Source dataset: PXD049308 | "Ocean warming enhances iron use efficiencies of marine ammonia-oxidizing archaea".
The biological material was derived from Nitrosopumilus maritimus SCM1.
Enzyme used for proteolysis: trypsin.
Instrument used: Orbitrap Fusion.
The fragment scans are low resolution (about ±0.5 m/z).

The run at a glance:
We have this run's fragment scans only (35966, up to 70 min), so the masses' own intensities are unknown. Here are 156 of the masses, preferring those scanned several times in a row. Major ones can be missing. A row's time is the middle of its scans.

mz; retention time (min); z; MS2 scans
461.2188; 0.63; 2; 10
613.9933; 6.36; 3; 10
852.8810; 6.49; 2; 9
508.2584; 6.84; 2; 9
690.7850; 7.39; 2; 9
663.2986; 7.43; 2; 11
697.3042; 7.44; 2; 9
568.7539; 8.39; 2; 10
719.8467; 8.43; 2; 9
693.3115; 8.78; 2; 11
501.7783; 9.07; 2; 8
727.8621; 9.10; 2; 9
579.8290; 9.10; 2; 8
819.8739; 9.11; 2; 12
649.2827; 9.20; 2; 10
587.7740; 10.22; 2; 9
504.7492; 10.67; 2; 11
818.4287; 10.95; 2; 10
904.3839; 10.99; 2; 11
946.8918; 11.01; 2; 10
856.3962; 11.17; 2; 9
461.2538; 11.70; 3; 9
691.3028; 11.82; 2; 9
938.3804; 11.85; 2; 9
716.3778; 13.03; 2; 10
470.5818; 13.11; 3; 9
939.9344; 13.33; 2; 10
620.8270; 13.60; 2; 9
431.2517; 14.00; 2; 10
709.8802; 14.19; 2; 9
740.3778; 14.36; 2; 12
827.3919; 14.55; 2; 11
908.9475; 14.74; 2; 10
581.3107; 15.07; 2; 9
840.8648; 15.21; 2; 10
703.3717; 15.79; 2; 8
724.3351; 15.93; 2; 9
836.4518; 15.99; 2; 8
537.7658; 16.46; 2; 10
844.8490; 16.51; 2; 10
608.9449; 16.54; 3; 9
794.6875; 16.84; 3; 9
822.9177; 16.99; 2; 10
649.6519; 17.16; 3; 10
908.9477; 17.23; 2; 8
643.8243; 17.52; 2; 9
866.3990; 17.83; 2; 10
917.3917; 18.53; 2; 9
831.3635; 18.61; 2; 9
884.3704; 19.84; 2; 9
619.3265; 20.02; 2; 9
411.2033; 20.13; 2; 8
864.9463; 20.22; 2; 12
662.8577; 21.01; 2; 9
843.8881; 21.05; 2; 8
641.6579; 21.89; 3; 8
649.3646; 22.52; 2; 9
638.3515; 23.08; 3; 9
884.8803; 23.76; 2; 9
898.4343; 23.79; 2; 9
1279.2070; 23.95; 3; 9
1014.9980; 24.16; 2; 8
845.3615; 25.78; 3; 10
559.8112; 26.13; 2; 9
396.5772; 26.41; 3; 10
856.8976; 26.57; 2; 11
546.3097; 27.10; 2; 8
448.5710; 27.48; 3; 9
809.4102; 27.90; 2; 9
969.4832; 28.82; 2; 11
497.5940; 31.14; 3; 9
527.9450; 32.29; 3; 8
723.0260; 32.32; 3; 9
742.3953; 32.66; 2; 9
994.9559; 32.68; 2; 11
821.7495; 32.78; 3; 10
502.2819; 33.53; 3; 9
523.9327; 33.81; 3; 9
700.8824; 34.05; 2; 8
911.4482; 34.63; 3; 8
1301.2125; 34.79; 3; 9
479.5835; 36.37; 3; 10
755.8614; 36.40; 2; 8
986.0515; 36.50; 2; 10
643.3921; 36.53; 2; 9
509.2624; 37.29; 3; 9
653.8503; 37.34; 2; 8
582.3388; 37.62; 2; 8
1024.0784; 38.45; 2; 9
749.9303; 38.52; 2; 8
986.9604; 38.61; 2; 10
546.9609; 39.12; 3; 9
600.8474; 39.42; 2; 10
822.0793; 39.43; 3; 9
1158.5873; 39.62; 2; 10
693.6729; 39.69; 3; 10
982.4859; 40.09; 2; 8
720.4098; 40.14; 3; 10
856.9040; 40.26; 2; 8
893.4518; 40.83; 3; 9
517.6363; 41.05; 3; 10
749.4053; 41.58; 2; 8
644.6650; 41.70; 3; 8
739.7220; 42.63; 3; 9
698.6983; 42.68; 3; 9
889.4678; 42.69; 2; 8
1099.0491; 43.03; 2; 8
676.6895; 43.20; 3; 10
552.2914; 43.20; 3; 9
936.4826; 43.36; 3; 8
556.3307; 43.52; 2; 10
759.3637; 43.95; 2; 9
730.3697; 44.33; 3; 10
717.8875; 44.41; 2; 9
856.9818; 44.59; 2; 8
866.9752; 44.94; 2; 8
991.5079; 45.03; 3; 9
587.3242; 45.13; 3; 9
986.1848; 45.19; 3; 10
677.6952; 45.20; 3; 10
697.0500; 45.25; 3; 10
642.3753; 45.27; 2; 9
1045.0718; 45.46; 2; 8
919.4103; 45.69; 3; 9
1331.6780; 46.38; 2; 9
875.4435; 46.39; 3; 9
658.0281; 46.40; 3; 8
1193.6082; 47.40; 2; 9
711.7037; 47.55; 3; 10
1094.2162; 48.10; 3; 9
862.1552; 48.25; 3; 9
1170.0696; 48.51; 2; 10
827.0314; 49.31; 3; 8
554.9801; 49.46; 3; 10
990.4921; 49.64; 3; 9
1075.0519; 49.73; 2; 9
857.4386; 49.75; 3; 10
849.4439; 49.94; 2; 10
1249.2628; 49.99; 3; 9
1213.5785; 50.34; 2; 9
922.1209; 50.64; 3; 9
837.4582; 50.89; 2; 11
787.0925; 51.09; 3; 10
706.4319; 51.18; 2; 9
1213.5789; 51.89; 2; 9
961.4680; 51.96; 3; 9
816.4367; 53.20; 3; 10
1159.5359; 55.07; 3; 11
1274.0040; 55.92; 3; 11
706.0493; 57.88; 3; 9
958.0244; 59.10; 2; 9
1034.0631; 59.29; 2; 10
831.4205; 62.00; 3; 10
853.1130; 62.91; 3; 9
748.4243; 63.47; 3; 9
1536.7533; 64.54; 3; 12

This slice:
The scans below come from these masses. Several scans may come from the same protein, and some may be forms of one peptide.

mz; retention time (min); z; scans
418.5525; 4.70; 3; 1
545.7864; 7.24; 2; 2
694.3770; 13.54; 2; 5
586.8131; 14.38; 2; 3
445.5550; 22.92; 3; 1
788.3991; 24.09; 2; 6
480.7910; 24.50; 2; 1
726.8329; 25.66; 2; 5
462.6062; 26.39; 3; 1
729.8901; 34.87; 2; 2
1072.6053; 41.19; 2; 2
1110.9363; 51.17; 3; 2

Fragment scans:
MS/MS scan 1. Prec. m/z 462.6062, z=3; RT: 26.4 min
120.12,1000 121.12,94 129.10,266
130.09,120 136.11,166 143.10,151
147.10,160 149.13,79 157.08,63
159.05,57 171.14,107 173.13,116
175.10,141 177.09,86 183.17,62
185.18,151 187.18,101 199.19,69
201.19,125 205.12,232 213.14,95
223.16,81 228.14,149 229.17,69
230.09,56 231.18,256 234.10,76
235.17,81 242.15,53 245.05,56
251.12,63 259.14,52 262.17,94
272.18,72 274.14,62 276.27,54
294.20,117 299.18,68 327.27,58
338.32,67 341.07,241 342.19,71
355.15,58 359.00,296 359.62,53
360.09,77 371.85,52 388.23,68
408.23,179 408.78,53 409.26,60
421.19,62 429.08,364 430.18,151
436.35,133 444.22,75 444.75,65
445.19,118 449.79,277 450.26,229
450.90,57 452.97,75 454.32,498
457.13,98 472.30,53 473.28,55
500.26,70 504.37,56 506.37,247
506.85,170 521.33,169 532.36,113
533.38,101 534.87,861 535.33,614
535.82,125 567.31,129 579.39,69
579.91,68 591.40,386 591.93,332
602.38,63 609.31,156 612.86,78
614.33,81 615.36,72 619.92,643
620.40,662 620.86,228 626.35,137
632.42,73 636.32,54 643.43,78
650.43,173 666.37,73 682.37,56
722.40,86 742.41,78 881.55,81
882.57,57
Peak annotations: 175.10 = y1, 272.18 = y2, 643.43 = y5, 742.41 = y6, 371.85 = y6++, 449.79 = y8++, 506.37 = y9++, 534.87 = y10++, 591.40 = y11++, 619.92 = y12++, 205.12 = b2, 187.18 = b2-H2O, 177.09 = a2, 626.35 = y5-NH3 or b7-H2O, 120.12 = imm. F
Sequence: FGLGLGVVSQRPR (confidence 0.99)

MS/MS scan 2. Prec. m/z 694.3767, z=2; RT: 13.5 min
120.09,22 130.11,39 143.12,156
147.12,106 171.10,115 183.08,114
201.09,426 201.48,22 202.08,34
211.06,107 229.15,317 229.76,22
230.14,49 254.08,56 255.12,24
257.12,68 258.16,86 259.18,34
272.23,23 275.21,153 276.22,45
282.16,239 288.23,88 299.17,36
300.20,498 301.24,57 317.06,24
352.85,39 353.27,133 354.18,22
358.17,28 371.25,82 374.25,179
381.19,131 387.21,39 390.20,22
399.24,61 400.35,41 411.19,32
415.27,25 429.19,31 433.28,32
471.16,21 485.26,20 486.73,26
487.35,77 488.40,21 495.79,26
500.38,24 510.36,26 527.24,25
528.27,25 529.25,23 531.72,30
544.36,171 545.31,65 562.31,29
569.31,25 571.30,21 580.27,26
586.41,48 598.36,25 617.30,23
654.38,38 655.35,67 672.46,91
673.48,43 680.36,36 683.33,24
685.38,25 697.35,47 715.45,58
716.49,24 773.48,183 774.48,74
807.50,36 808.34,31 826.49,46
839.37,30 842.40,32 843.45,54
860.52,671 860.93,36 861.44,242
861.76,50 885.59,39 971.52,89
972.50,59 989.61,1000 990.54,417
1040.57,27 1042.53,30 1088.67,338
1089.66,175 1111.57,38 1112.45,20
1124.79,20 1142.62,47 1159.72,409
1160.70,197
Peak annotations: 147.12 = y1, 275.21 = y2, 374.25 = y3, 487.35 = y4, 544.36 = y5, 672.46 = y6, 773.48 = y7, 860.52 = y8, 989.61 = y9, 1088.67 = y10, 1159.72 = y11, 229.15 = b2, 300.20 = b3, 399.24 = b4, 130.11 = y1-NH3, 258.16 = y2-NH3, 843.45 = y8-NH3, 971.52 = y9-H2O, 1142.62 = y11-NH3, 211.06 = b2-H2O, 282.16 = b3-H2O, 381.19 = b4-H2O, 510.36 = b5-H2O, 826.49 = b8-H2O, 201.09 = a2, 272.23 = a3, 371.25 = a4, 500.38 = a5, 488.40 = y4 M+1, 545.31 = y5 M+1, 673.48 = y6 M+1, 774.48 = y7 M+1, 990.54 = y9 M+1, 1089.66 = y10 M+1, 1160.70 = y11 M+1
Sequence: EVAVESTQGLVQK (confidence 0.99)

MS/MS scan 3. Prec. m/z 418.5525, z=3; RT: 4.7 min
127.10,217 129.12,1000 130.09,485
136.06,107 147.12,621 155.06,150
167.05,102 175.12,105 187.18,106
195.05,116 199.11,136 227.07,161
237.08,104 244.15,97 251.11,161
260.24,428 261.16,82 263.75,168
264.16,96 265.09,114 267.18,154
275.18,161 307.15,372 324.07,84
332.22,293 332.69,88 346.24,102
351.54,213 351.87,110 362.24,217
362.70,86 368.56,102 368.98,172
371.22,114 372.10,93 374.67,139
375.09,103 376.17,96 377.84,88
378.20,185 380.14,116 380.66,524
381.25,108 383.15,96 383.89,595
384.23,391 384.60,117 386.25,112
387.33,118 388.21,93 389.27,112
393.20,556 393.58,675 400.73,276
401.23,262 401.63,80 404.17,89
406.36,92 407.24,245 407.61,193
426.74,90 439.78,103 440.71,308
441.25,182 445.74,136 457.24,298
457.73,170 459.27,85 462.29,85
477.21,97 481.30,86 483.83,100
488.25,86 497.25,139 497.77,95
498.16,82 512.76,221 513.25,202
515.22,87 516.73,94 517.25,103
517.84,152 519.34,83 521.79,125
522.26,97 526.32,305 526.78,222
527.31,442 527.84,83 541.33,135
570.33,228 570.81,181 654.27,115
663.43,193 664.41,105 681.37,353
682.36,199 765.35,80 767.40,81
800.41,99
Peak annotations: 147.12 = y1, 260.24 = y2, 389.27 = y3, 526.32 = y4, 663.43 = y5, 800.41 = y6, 400.73 = y6++, 457.24 = y7++, 521.79 = y8++, 570.33 = y9++, 380.66 = y9+++, 497.77 = b8++, 129.12 = y1-H2O, 664.41 = y5 M+1
Sequence: NPELHHHEIK (confidence 0.99)

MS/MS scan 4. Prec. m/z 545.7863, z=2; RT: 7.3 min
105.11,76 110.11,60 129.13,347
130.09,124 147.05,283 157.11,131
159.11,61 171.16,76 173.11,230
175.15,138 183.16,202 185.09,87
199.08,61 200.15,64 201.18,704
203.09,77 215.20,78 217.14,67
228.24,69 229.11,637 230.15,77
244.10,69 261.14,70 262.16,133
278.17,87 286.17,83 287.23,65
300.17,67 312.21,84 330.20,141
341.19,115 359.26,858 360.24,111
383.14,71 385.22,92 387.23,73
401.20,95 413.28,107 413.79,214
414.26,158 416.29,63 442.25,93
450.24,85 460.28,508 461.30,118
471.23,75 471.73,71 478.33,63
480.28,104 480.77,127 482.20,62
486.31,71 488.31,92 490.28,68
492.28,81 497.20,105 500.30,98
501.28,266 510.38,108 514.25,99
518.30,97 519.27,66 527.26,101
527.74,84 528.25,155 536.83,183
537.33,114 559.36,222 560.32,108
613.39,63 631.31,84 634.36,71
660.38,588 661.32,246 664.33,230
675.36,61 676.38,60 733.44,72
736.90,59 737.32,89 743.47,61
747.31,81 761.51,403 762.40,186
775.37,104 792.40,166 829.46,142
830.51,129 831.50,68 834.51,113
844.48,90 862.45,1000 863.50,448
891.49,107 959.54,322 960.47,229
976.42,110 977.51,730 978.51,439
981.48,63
Peak annotations: 147.05 = y1, 262.16 = y2, 359.26 = y3, 460.28 = y4, 559.36 = y5, 660.38 = y6, 761.51 = y7, 862.45 = y8, 977.51 = y9, 229.11 = b2, 330.20 = b3, 631.31 = b6, 829.46 = b8, 129.13 = y1-H2O, 244.10 = y2-H2O, 341.19 = y3-H2O, 442.25 = y4-H2O, 743.47 = y7-H2O, 844.48 = y8-H2O, 312.21 = b3-H2O, 413.28 = b4-H2O, 514.25 = b5-H2O, 613.39 = b6-H2O, 201.18 = a2, 536.83 = prec-H2O++, 360.24 = y3 M+1, 461.30 = y4 M+1, 560.32 = y5 M+1, 661.32 = y6 M+1, 762.40 = y7 M+1, 863.50 = y8 M+1, 978.51 = y9 M+1
Sequence: IDTTTVTPDK (confidence 0.99)

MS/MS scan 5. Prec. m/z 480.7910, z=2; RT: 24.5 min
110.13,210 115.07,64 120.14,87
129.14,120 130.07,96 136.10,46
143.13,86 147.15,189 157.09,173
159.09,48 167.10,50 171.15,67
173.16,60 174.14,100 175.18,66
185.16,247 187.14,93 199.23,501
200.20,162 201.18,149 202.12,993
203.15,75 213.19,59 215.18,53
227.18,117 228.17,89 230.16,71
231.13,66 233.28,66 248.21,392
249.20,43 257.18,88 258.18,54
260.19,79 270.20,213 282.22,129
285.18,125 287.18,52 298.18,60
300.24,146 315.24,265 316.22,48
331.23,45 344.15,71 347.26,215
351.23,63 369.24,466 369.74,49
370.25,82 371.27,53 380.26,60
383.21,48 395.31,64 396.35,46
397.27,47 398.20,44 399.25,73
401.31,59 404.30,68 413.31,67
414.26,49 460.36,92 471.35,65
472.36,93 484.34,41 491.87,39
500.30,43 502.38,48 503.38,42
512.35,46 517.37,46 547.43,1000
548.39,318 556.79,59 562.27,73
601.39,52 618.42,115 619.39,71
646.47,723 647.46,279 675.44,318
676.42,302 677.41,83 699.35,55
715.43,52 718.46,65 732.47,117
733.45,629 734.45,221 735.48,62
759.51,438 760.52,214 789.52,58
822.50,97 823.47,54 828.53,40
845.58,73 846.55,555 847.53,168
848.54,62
Peak annotations: 147.15 = y1, 248.21 = y2, 347.26 = y3, 460.36 = y4, 547.43 = y5, 646.47 = y6, 759.51 = y7, 202.12 = b2, 315.24 = b3, 129.14 = y1-H2O, 230.16 = y2-H2O, 185.16 = b2-NH3, 298.18 = b3-NH3, 397.27 = b4-NH3, 484.34 = b5-NH3, 174.14 = a2, 287.18 = a3, 548.39 = y5 M+1, 647.46 = y6 M+1, 760.52 = y7 M+1
Sequence: SNLVSLVTK (confidence 0.99)

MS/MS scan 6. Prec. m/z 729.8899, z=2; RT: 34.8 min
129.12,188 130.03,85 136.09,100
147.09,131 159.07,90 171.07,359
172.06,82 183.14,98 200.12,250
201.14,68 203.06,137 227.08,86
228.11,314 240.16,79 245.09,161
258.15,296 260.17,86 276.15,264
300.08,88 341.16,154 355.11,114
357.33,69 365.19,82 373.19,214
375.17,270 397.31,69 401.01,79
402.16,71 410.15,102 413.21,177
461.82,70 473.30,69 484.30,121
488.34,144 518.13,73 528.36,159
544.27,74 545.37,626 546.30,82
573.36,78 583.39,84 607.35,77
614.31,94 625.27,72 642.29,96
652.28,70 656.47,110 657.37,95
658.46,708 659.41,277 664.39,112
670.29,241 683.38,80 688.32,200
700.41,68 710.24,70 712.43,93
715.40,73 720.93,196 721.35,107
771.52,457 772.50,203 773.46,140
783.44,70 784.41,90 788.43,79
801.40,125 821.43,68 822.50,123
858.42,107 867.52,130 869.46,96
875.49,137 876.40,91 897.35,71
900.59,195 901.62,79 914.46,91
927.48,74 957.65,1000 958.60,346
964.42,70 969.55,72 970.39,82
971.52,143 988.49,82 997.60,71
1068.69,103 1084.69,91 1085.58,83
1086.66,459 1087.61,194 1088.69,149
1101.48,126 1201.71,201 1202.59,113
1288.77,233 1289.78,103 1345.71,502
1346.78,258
Peak annotations: 147.09 = y1, 276.15 = y2, 375.17 = y3, 488.34 = y4, 545.37 = y5, 658.46 = y6, 771.52 = y7, 900.59 = y8, 957.65 = y9, 1086.66 = y10, 1201.71 = y11, 1288.77 = y12, 1345.71 = y13, 171.07 = b2, 258.15 = b3, 373.19 = b4, 688.32 = b7, 801.40 = b8, 914.46 = b9, 971.52 = b10, 1084.69 = b11, 129.12 = y1-H2O, 357.33 = y3-H2O, 528.36 = y5-NH3, 240.16 = b3-H2O, 355.11 = b4-H2O, 484.30 = b5-H2O, 670.29 = b7-H2O, 783.44 = b8-H2O, 720.93 = prec-H2O++, 546.30 = y5 M+1, 659.41 = y6 M+1, 772.50 = y7 M+1, 901.62 = y8 M+1, 958.60 = y9 M+1, 1087.61 = y10 M+1, 1202.59 = y11 M+1, 1289.78 = y12 M+1, 1346.78 = y13 M+1
Sequence: IGSDEGEILGLVEK (confidence 0.99)

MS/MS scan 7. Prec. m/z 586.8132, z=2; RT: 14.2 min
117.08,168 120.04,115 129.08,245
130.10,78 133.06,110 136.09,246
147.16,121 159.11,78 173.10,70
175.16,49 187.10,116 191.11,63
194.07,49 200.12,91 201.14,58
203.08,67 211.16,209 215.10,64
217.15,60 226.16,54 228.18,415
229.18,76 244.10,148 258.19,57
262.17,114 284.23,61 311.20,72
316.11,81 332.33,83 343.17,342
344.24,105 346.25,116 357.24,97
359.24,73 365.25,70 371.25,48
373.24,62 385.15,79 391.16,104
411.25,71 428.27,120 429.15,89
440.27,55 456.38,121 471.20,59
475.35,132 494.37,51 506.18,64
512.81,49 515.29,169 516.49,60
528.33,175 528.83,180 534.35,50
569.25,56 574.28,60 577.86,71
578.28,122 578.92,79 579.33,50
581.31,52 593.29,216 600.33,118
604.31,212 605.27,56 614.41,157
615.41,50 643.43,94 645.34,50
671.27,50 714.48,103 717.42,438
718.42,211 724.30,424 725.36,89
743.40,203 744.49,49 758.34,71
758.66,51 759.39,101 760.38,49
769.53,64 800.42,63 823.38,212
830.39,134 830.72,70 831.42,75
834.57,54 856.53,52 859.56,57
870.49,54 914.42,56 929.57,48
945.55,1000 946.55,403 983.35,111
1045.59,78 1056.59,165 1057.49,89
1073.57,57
Peak annotations: 147.16 = y1, 346.25 = y3, 475.35 = y4, 604.31 = y5, 717.42 = y6, 359.24 = y6++, 830.39 = y7, 945.55 = y8, 1073.57 = y9, 228.18 = b2, 343.17 = b3, 456.38 = b4, 258.19 = y2-NH3, 1056.59 = y9-NH3, 211.16 = b2-NH3, 200.12 = a2, 428.27 = a4, 870.49 = a8, 577.86 = prec-H2O++, 605.27 = y5 M+1, 718.42 = y6 M+1, 946.55 = y8 M+1, 1057.49 = y9-NH3 M+1
Sequence: VQDIIEEAQK (confidence 0.99)

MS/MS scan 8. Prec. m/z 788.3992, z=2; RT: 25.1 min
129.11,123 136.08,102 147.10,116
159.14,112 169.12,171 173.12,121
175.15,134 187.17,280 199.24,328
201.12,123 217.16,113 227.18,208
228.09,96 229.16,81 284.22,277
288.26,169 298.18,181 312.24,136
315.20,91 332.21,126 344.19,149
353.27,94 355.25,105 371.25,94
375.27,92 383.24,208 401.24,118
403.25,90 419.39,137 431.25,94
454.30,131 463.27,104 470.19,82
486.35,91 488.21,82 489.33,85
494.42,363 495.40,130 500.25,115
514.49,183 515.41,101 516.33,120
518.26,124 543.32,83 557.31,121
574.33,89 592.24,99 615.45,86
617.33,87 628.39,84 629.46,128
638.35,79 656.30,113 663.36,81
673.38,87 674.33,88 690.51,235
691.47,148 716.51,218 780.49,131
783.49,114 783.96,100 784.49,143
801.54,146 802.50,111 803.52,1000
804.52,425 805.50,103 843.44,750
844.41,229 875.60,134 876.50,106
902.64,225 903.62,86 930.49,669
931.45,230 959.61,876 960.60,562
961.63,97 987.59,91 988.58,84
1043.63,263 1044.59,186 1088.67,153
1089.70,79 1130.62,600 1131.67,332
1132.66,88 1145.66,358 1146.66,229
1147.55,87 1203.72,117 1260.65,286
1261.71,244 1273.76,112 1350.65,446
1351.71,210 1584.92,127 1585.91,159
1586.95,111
Peak annotations: 175.15 = y1, 288.26 = y2, 401.24 = y3, 514.49 = y4, 629.46 = y5, 716.51 = y6, 803.52 = y7, 902.64 = y8, 959.61 = y9, 1088.67 = y10, 1145.66 = y11, 1260.65 = y12, 187.17 = b2, 431.25 = b4, 488.21 = b5, 617.33 = b6, 674.33 = b7, 169.12 = b2-H2O, 298.18 = b3-H2O, 470.19 = b5-H2O, 656.30 = b7-H2O, 159.14 = a2, 403.25 = a4, 804.52 = y7 M+1, 903.62 = y8 M+1, 960.60 = y9 M+1, 1089.70 = y10 M+1, 1146.66 = y11 M+1, 1261.71 = y12 M+1
Sequence: VSEDGEGVSSDLIIR (confidence 0.99)

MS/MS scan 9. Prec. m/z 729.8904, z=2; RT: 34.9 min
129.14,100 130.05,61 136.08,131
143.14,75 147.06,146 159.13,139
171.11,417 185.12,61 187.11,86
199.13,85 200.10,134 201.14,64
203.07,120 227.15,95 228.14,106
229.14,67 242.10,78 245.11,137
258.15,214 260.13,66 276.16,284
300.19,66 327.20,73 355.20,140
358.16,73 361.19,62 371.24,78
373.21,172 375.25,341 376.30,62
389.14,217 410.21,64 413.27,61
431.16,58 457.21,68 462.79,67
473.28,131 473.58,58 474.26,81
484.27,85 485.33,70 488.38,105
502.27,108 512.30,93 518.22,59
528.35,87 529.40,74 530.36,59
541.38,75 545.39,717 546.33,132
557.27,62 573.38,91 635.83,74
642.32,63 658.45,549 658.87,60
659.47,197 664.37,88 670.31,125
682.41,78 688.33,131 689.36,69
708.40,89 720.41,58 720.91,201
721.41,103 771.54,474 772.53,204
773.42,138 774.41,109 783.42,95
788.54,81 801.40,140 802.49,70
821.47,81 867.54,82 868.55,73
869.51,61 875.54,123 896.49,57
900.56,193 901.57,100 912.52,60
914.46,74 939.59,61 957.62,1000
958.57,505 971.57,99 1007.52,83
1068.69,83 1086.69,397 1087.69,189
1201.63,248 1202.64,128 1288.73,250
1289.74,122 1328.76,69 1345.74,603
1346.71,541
The same precursor as scan 6 and at about the same time. Shared peaks include scan 6's y6, y7, y8, y9, y10, y11, y12 and y13.
Peak annotations: 147.06 = y1, 276.16 = y2, 375.25 = y3, 488.38 = y4, 545.39 = y5, 658.45 = y6, 771.54 = y7, 900.56 = y8, 957.62 = y9, 1086.69 = y10, 1201.63 = y11, 1288.73 = y12, 1345.74 = y13, 171.11 = b2, 258.15 = b3, 373.21 = b4, 502.27 = b5, 688.33 = b7, 801.40 = b8, 914.46 = b9, 971.57 = b10, 129.14 = y1-H2O, 358.16 = y3-NH3, 528.35 = y5-NH3, 939.59 = y9-H2O, 1328.76 = y13-NH3, 355.20 = b4-H2O, 484.27 = b5-H2O, 541.38 = b6-H2O, 670.31 = b7-H2O, 783.42 = b8-H2O, 896.49 = b9-H2O, 143.14 = a2, 720.91 = prec-H2O++, 376.30 = y3 M+1, 546.33 = y5 M+1, 689.36 = b7 M+1, 772.53 = y7 M+1, 802.49 = b8 M+1, 901.57 = y8 M+1, 958.57 = y9 M+1, 1087.69 = y10 M+1, 1202.64 = y11 M+1, 1289.74 = y12 M+1, 1346.71 = y13 M+1
Sequence: IGSDEGEILGLVEK (confidence 0.99)

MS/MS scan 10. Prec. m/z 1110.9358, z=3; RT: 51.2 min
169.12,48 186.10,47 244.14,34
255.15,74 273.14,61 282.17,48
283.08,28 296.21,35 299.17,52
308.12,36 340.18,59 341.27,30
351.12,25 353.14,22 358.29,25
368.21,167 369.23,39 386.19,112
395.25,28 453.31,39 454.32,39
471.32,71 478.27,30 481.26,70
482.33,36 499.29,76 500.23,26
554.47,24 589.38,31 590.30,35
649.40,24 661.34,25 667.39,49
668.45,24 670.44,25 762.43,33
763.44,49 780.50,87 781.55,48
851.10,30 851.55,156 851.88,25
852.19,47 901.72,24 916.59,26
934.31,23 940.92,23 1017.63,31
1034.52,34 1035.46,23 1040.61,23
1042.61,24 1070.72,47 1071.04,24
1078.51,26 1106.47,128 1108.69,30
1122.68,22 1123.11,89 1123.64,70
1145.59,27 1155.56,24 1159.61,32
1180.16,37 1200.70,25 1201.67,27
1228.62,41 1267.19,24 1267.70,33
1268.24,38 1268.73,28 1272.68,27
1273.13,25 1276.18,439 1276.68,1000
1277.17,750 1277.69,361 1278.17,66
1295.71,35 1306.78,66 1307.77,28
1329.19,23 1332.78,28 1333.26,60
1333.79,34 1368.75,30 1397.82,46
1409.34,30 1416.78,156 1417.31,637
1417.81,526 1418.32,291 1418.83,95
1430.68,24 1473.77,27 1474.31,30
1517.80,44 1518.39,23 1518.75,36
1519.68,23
Peak annotations: 244.14 = y2, 478.27 = y4, 1333.79 = y11, 1517.80 = y13, 1122.68 = y20++, 1276.18 = y23++, 851.55 = y23+++, 1332.78 = y24++, 1416.78 = y26++, 186.10 = b2, 273.14 = b3, 386.19 = b4, 499.29 = b5, 667.39 = b7, 780.50 = b8, 255.15 = b3-H2O, 368.21 = b4-H2O, 481.26 = b5-H2O, 649.40 = b7-H2O, 762.43 = b8-H2O, 763.44 = b8-NH3, 500.23 = b5 M+1, 668.45 = b7 M+1, 781.55 = b8 M+1
Sequence: GQSIIPAIPPIPGTEITQPSKQDLEEIFSPK (confidence 0.90)

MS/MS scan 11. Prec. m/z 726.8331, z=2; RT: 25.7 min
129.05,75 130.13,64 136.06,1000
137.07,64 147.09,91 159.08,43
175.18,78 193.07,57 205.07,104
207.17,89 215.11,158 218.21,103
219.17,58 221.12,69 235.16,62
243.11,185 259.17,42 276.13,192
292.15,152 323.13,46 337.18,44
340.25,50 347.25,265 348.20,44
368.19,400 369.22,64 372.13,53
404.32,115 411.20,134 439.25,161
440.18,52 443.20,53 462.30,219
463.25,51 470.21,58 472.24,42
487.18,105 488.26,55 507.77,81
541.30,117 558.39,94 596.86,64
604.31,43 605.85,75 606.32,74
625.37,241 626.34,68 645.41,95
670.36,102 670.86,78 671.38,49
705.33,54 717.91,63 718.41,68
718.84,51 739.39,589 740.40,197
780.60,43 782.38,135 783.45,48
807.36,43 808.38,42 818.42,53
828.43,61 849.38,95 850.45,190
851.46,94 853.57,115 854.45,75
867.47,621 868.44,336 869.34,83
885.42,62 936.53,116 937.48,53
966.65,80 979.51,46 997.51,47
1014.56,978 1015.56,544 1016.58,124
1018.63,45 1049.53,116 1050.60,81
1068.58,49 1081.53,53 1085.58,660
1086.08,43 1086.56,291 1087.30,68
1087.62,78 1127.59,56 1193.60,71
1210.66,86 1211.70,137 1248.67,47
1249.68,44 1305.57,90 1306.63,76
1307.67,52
Peak annotations: 175.18 = y1, 276.13 = y2, 347.25 = y3, 462.30 = y4, 625.37 = y5, 739.39 = y6, 867.47 = y7, 1014.56 = y8, 507.77 = y8++, 1085.58 = y9, 1248.67 = y10, 1305.57 = y11, 205.07 = b2, 368.19 = b3, 439.25 = b4, 828.43 = b7, 259.17 = y2-NH3, 849.38 = y7-H2O, 850.45 = y7-NH3, 997.51 = y8-NH3, 1068.58 = y9-NH3, 340.25 = a3, 411.20 = a4, 558.39 = a5, 717.91 = prec-H2O++, 136.06 = imm. Y, 369.22 = b3 M+1, 440.18 = b4 M+1, 463.25 = y4 M+1, 626.34 = y5 M+1, 740.40 = y6 M+1, 851.46 = y7-NH3 M+1, 868.44 = y7 M+1, 1015.56 = y8 M+1, 1249.68 = y10 M+1, 1306.63 = y11 M+1
Sequence: FGYAFQNYDATR (confidence 0.99)

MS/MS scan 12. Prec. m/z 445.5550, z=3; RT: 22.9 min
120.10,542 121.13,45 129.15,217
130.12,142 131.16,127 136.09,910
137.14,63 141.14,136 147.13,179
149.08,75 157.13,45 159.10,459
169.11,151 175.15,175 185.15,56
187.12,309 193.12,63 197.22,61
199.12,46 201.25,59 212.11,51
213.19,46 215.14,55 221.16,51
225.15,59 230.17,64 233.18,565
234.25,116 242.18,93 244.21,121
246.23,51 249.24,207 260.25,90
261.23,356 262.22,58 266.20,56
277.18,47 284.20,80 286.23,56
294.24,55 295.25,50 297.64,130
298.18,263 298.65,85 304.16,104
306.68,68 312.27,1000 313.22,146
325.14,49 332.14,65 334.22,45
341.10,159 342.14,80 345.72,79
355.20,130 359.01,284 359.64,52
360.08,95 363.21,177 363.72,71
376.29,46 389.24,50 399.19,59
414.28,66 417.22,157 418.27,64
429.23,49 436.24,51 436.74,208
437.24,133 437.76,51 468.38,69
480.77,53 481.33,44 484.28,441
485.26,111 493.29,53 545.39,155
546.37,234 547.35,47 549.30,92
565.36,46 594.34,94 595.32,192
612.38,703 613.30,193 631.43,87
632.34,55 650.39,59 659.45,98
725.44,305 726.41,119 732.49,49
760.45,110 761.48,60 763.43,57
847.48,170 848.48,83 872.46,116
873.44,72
Peak annotations: 175.15 = y1, 312.27 = y2, 484.28 = y4, 612.38 = y5, 306.68 = y5++, 725.44 = y6, 363.21 = y6++, 872.46 = y7, 436.74 = y7++, 493.29 = y8++, 187.12 = b2, 294.24 = y2-H2O, 169.11 = b2-H2O, 332.14 = b3-H2O, 417.22 = b7-H2O++, 159.10 = a2, 594.34 = y5-H2O or y10-H2O++, 120.10 = imm. F, 136.09 = imm. Y, 485.26 = y4 M+1, 613.30 = y5 M+1, 726.41 = y6 M+1, 873.44 = y7 M+1
Sequence: EGYIFLQGDHR (confidence 0.99)

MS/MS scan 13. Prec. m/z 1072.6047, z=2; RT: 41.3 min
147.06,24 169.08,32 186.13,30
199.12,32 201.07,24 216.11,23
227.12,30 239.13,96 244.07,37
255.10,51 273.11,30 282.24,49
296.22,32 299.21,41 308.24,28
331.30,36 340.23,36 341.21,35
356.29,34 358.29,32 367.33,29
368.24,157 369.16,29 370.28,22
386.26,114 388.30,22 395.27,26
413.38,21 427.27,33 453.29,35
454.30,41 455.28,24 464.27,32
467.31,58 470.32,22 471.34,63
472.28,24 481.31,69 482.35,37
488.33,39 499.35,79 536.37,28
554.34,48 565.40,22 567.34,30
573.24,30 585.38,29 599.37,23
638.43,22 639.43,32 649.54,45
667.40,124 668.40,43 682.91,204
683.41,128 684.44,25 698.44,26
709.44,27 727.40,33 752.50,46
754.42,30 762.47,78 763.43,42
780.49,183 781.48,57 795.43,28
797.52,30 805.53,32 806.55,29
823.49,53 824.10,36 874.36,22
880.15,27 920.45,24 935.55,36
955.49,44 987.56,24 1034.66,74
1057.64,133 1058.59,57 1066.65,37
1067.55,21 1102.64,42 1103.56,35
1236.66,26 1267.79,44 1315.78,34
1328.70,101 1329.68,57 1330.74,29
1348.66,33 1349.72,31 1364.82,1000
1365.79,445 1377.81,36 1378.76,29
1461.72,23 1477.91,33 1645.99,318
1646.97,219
Against scan 10, this peptide measures about 1186.59 Da lighter. Shared peaks include that scan's b2, b3, b4, b5, b7 and b8. Moved by the same mass, divided by the ion's charge: that scan's y11 to 147.06 (y1 here), y13 to 331.30 (y3 here), y23++ to 682.91 (y13++ here), y26++ to 823.49 (y16++ here).
Peak annotations: 147.06 = y1, 331.30 = y3, 1057.64 = y10, 1267.79 = y12, 1364.82 = y13, 682.91 = y13++, 1477.91 = y14, 1645.99 = y16, 823.49 = y16++, 186.13 = b2, 273.11 = b3, 386.26 = b4, 499.35 = b5, 667.40 = b7, 780.49 = b8, 169.08 = b2-NH3, 255.10 = b3-H2O, 368.24 = b4-H2O, 481.31 = b5-H2O, 762.47 = b8-H2O, 358.29 = a4, 471.34 = a5, 639.43 = a7, 752.50 = a8, 668.40 = b7 M+1, 781.48 = b8 M+1, 1058.59 = y10 M+1, 1365.79 = y13 M+1, 1646.97 = y16 M+1
Sequence: GQSIIPAIPPIPGTEITQPSK (confidence 0.99)

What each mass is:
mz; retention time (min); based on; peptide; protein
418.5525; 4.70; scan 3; NPELHHHEIK; Peptidase S8 and S53 subtilisin kexin sedolisin (A9A590)
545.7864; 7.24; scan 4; IDTTTVTPDK; Peptidase S8 and S53 subtilisin kexin sedolisin (A9A590)
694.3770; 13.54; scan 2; EVAVESTQGLVQK; Helicase HerA central domain-containing protein (A9A1G0)
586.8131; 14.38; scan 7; VQDIIEEAQK; Helicase HerA central domain-containing protein (A9A1G0)
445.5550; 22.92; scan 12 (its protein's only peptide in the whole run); EGYIFLQGDHR; Nmar_0622 (rests on one peptide)
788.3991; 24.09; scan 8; VSEDGEGVSSDLIIR; Peptidase S8 and S53 subtilisin kexin sedolisin (A9A590)
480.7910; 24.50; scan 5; SNLVSLVTK; Helicase HerA central domain-containing protein (A9A1G0)
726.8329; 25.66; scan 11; FGYAFQNYDATR; rpl22
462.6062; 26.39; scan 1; FGLGLGVVSQRPR; Helicase HerA central domain-containing protein (A9A1G0)
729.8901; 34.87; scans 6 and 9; IGSDEGEILGLVEK; Helicase HerA central domain-containing protein (A9A1G0)
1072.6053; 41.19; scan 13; GQSIIPAIPPIPGTEITQPSK; Helicase HerA central domain-containing protein (A9A1G0)
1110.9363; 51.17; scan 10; GQSIIPAIPPIPGTEITQPSKQDLEEIFSPK; Helicase HerA central domain-containing protein (A9A1G0)

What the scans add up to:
- Scans 1, 2, 5, 6, 7, 9, 10 and 13: 7 peptides of Helicase HerA central domain-containing protein (Nmar_1243, A9A1G0). These scans cover residues 31-44, 93-123, 164-172, 275-284, 390-402 and 493-505 of its 510 residues.
- Scans 3, 4 and 8: 3 peptides of Peptidase S8 and S53 subtilisin kexin sedolisin (Nmar_0393, A9A590). These scans cover residues 113-127, 403-412 and 580-589 of its 660 residues.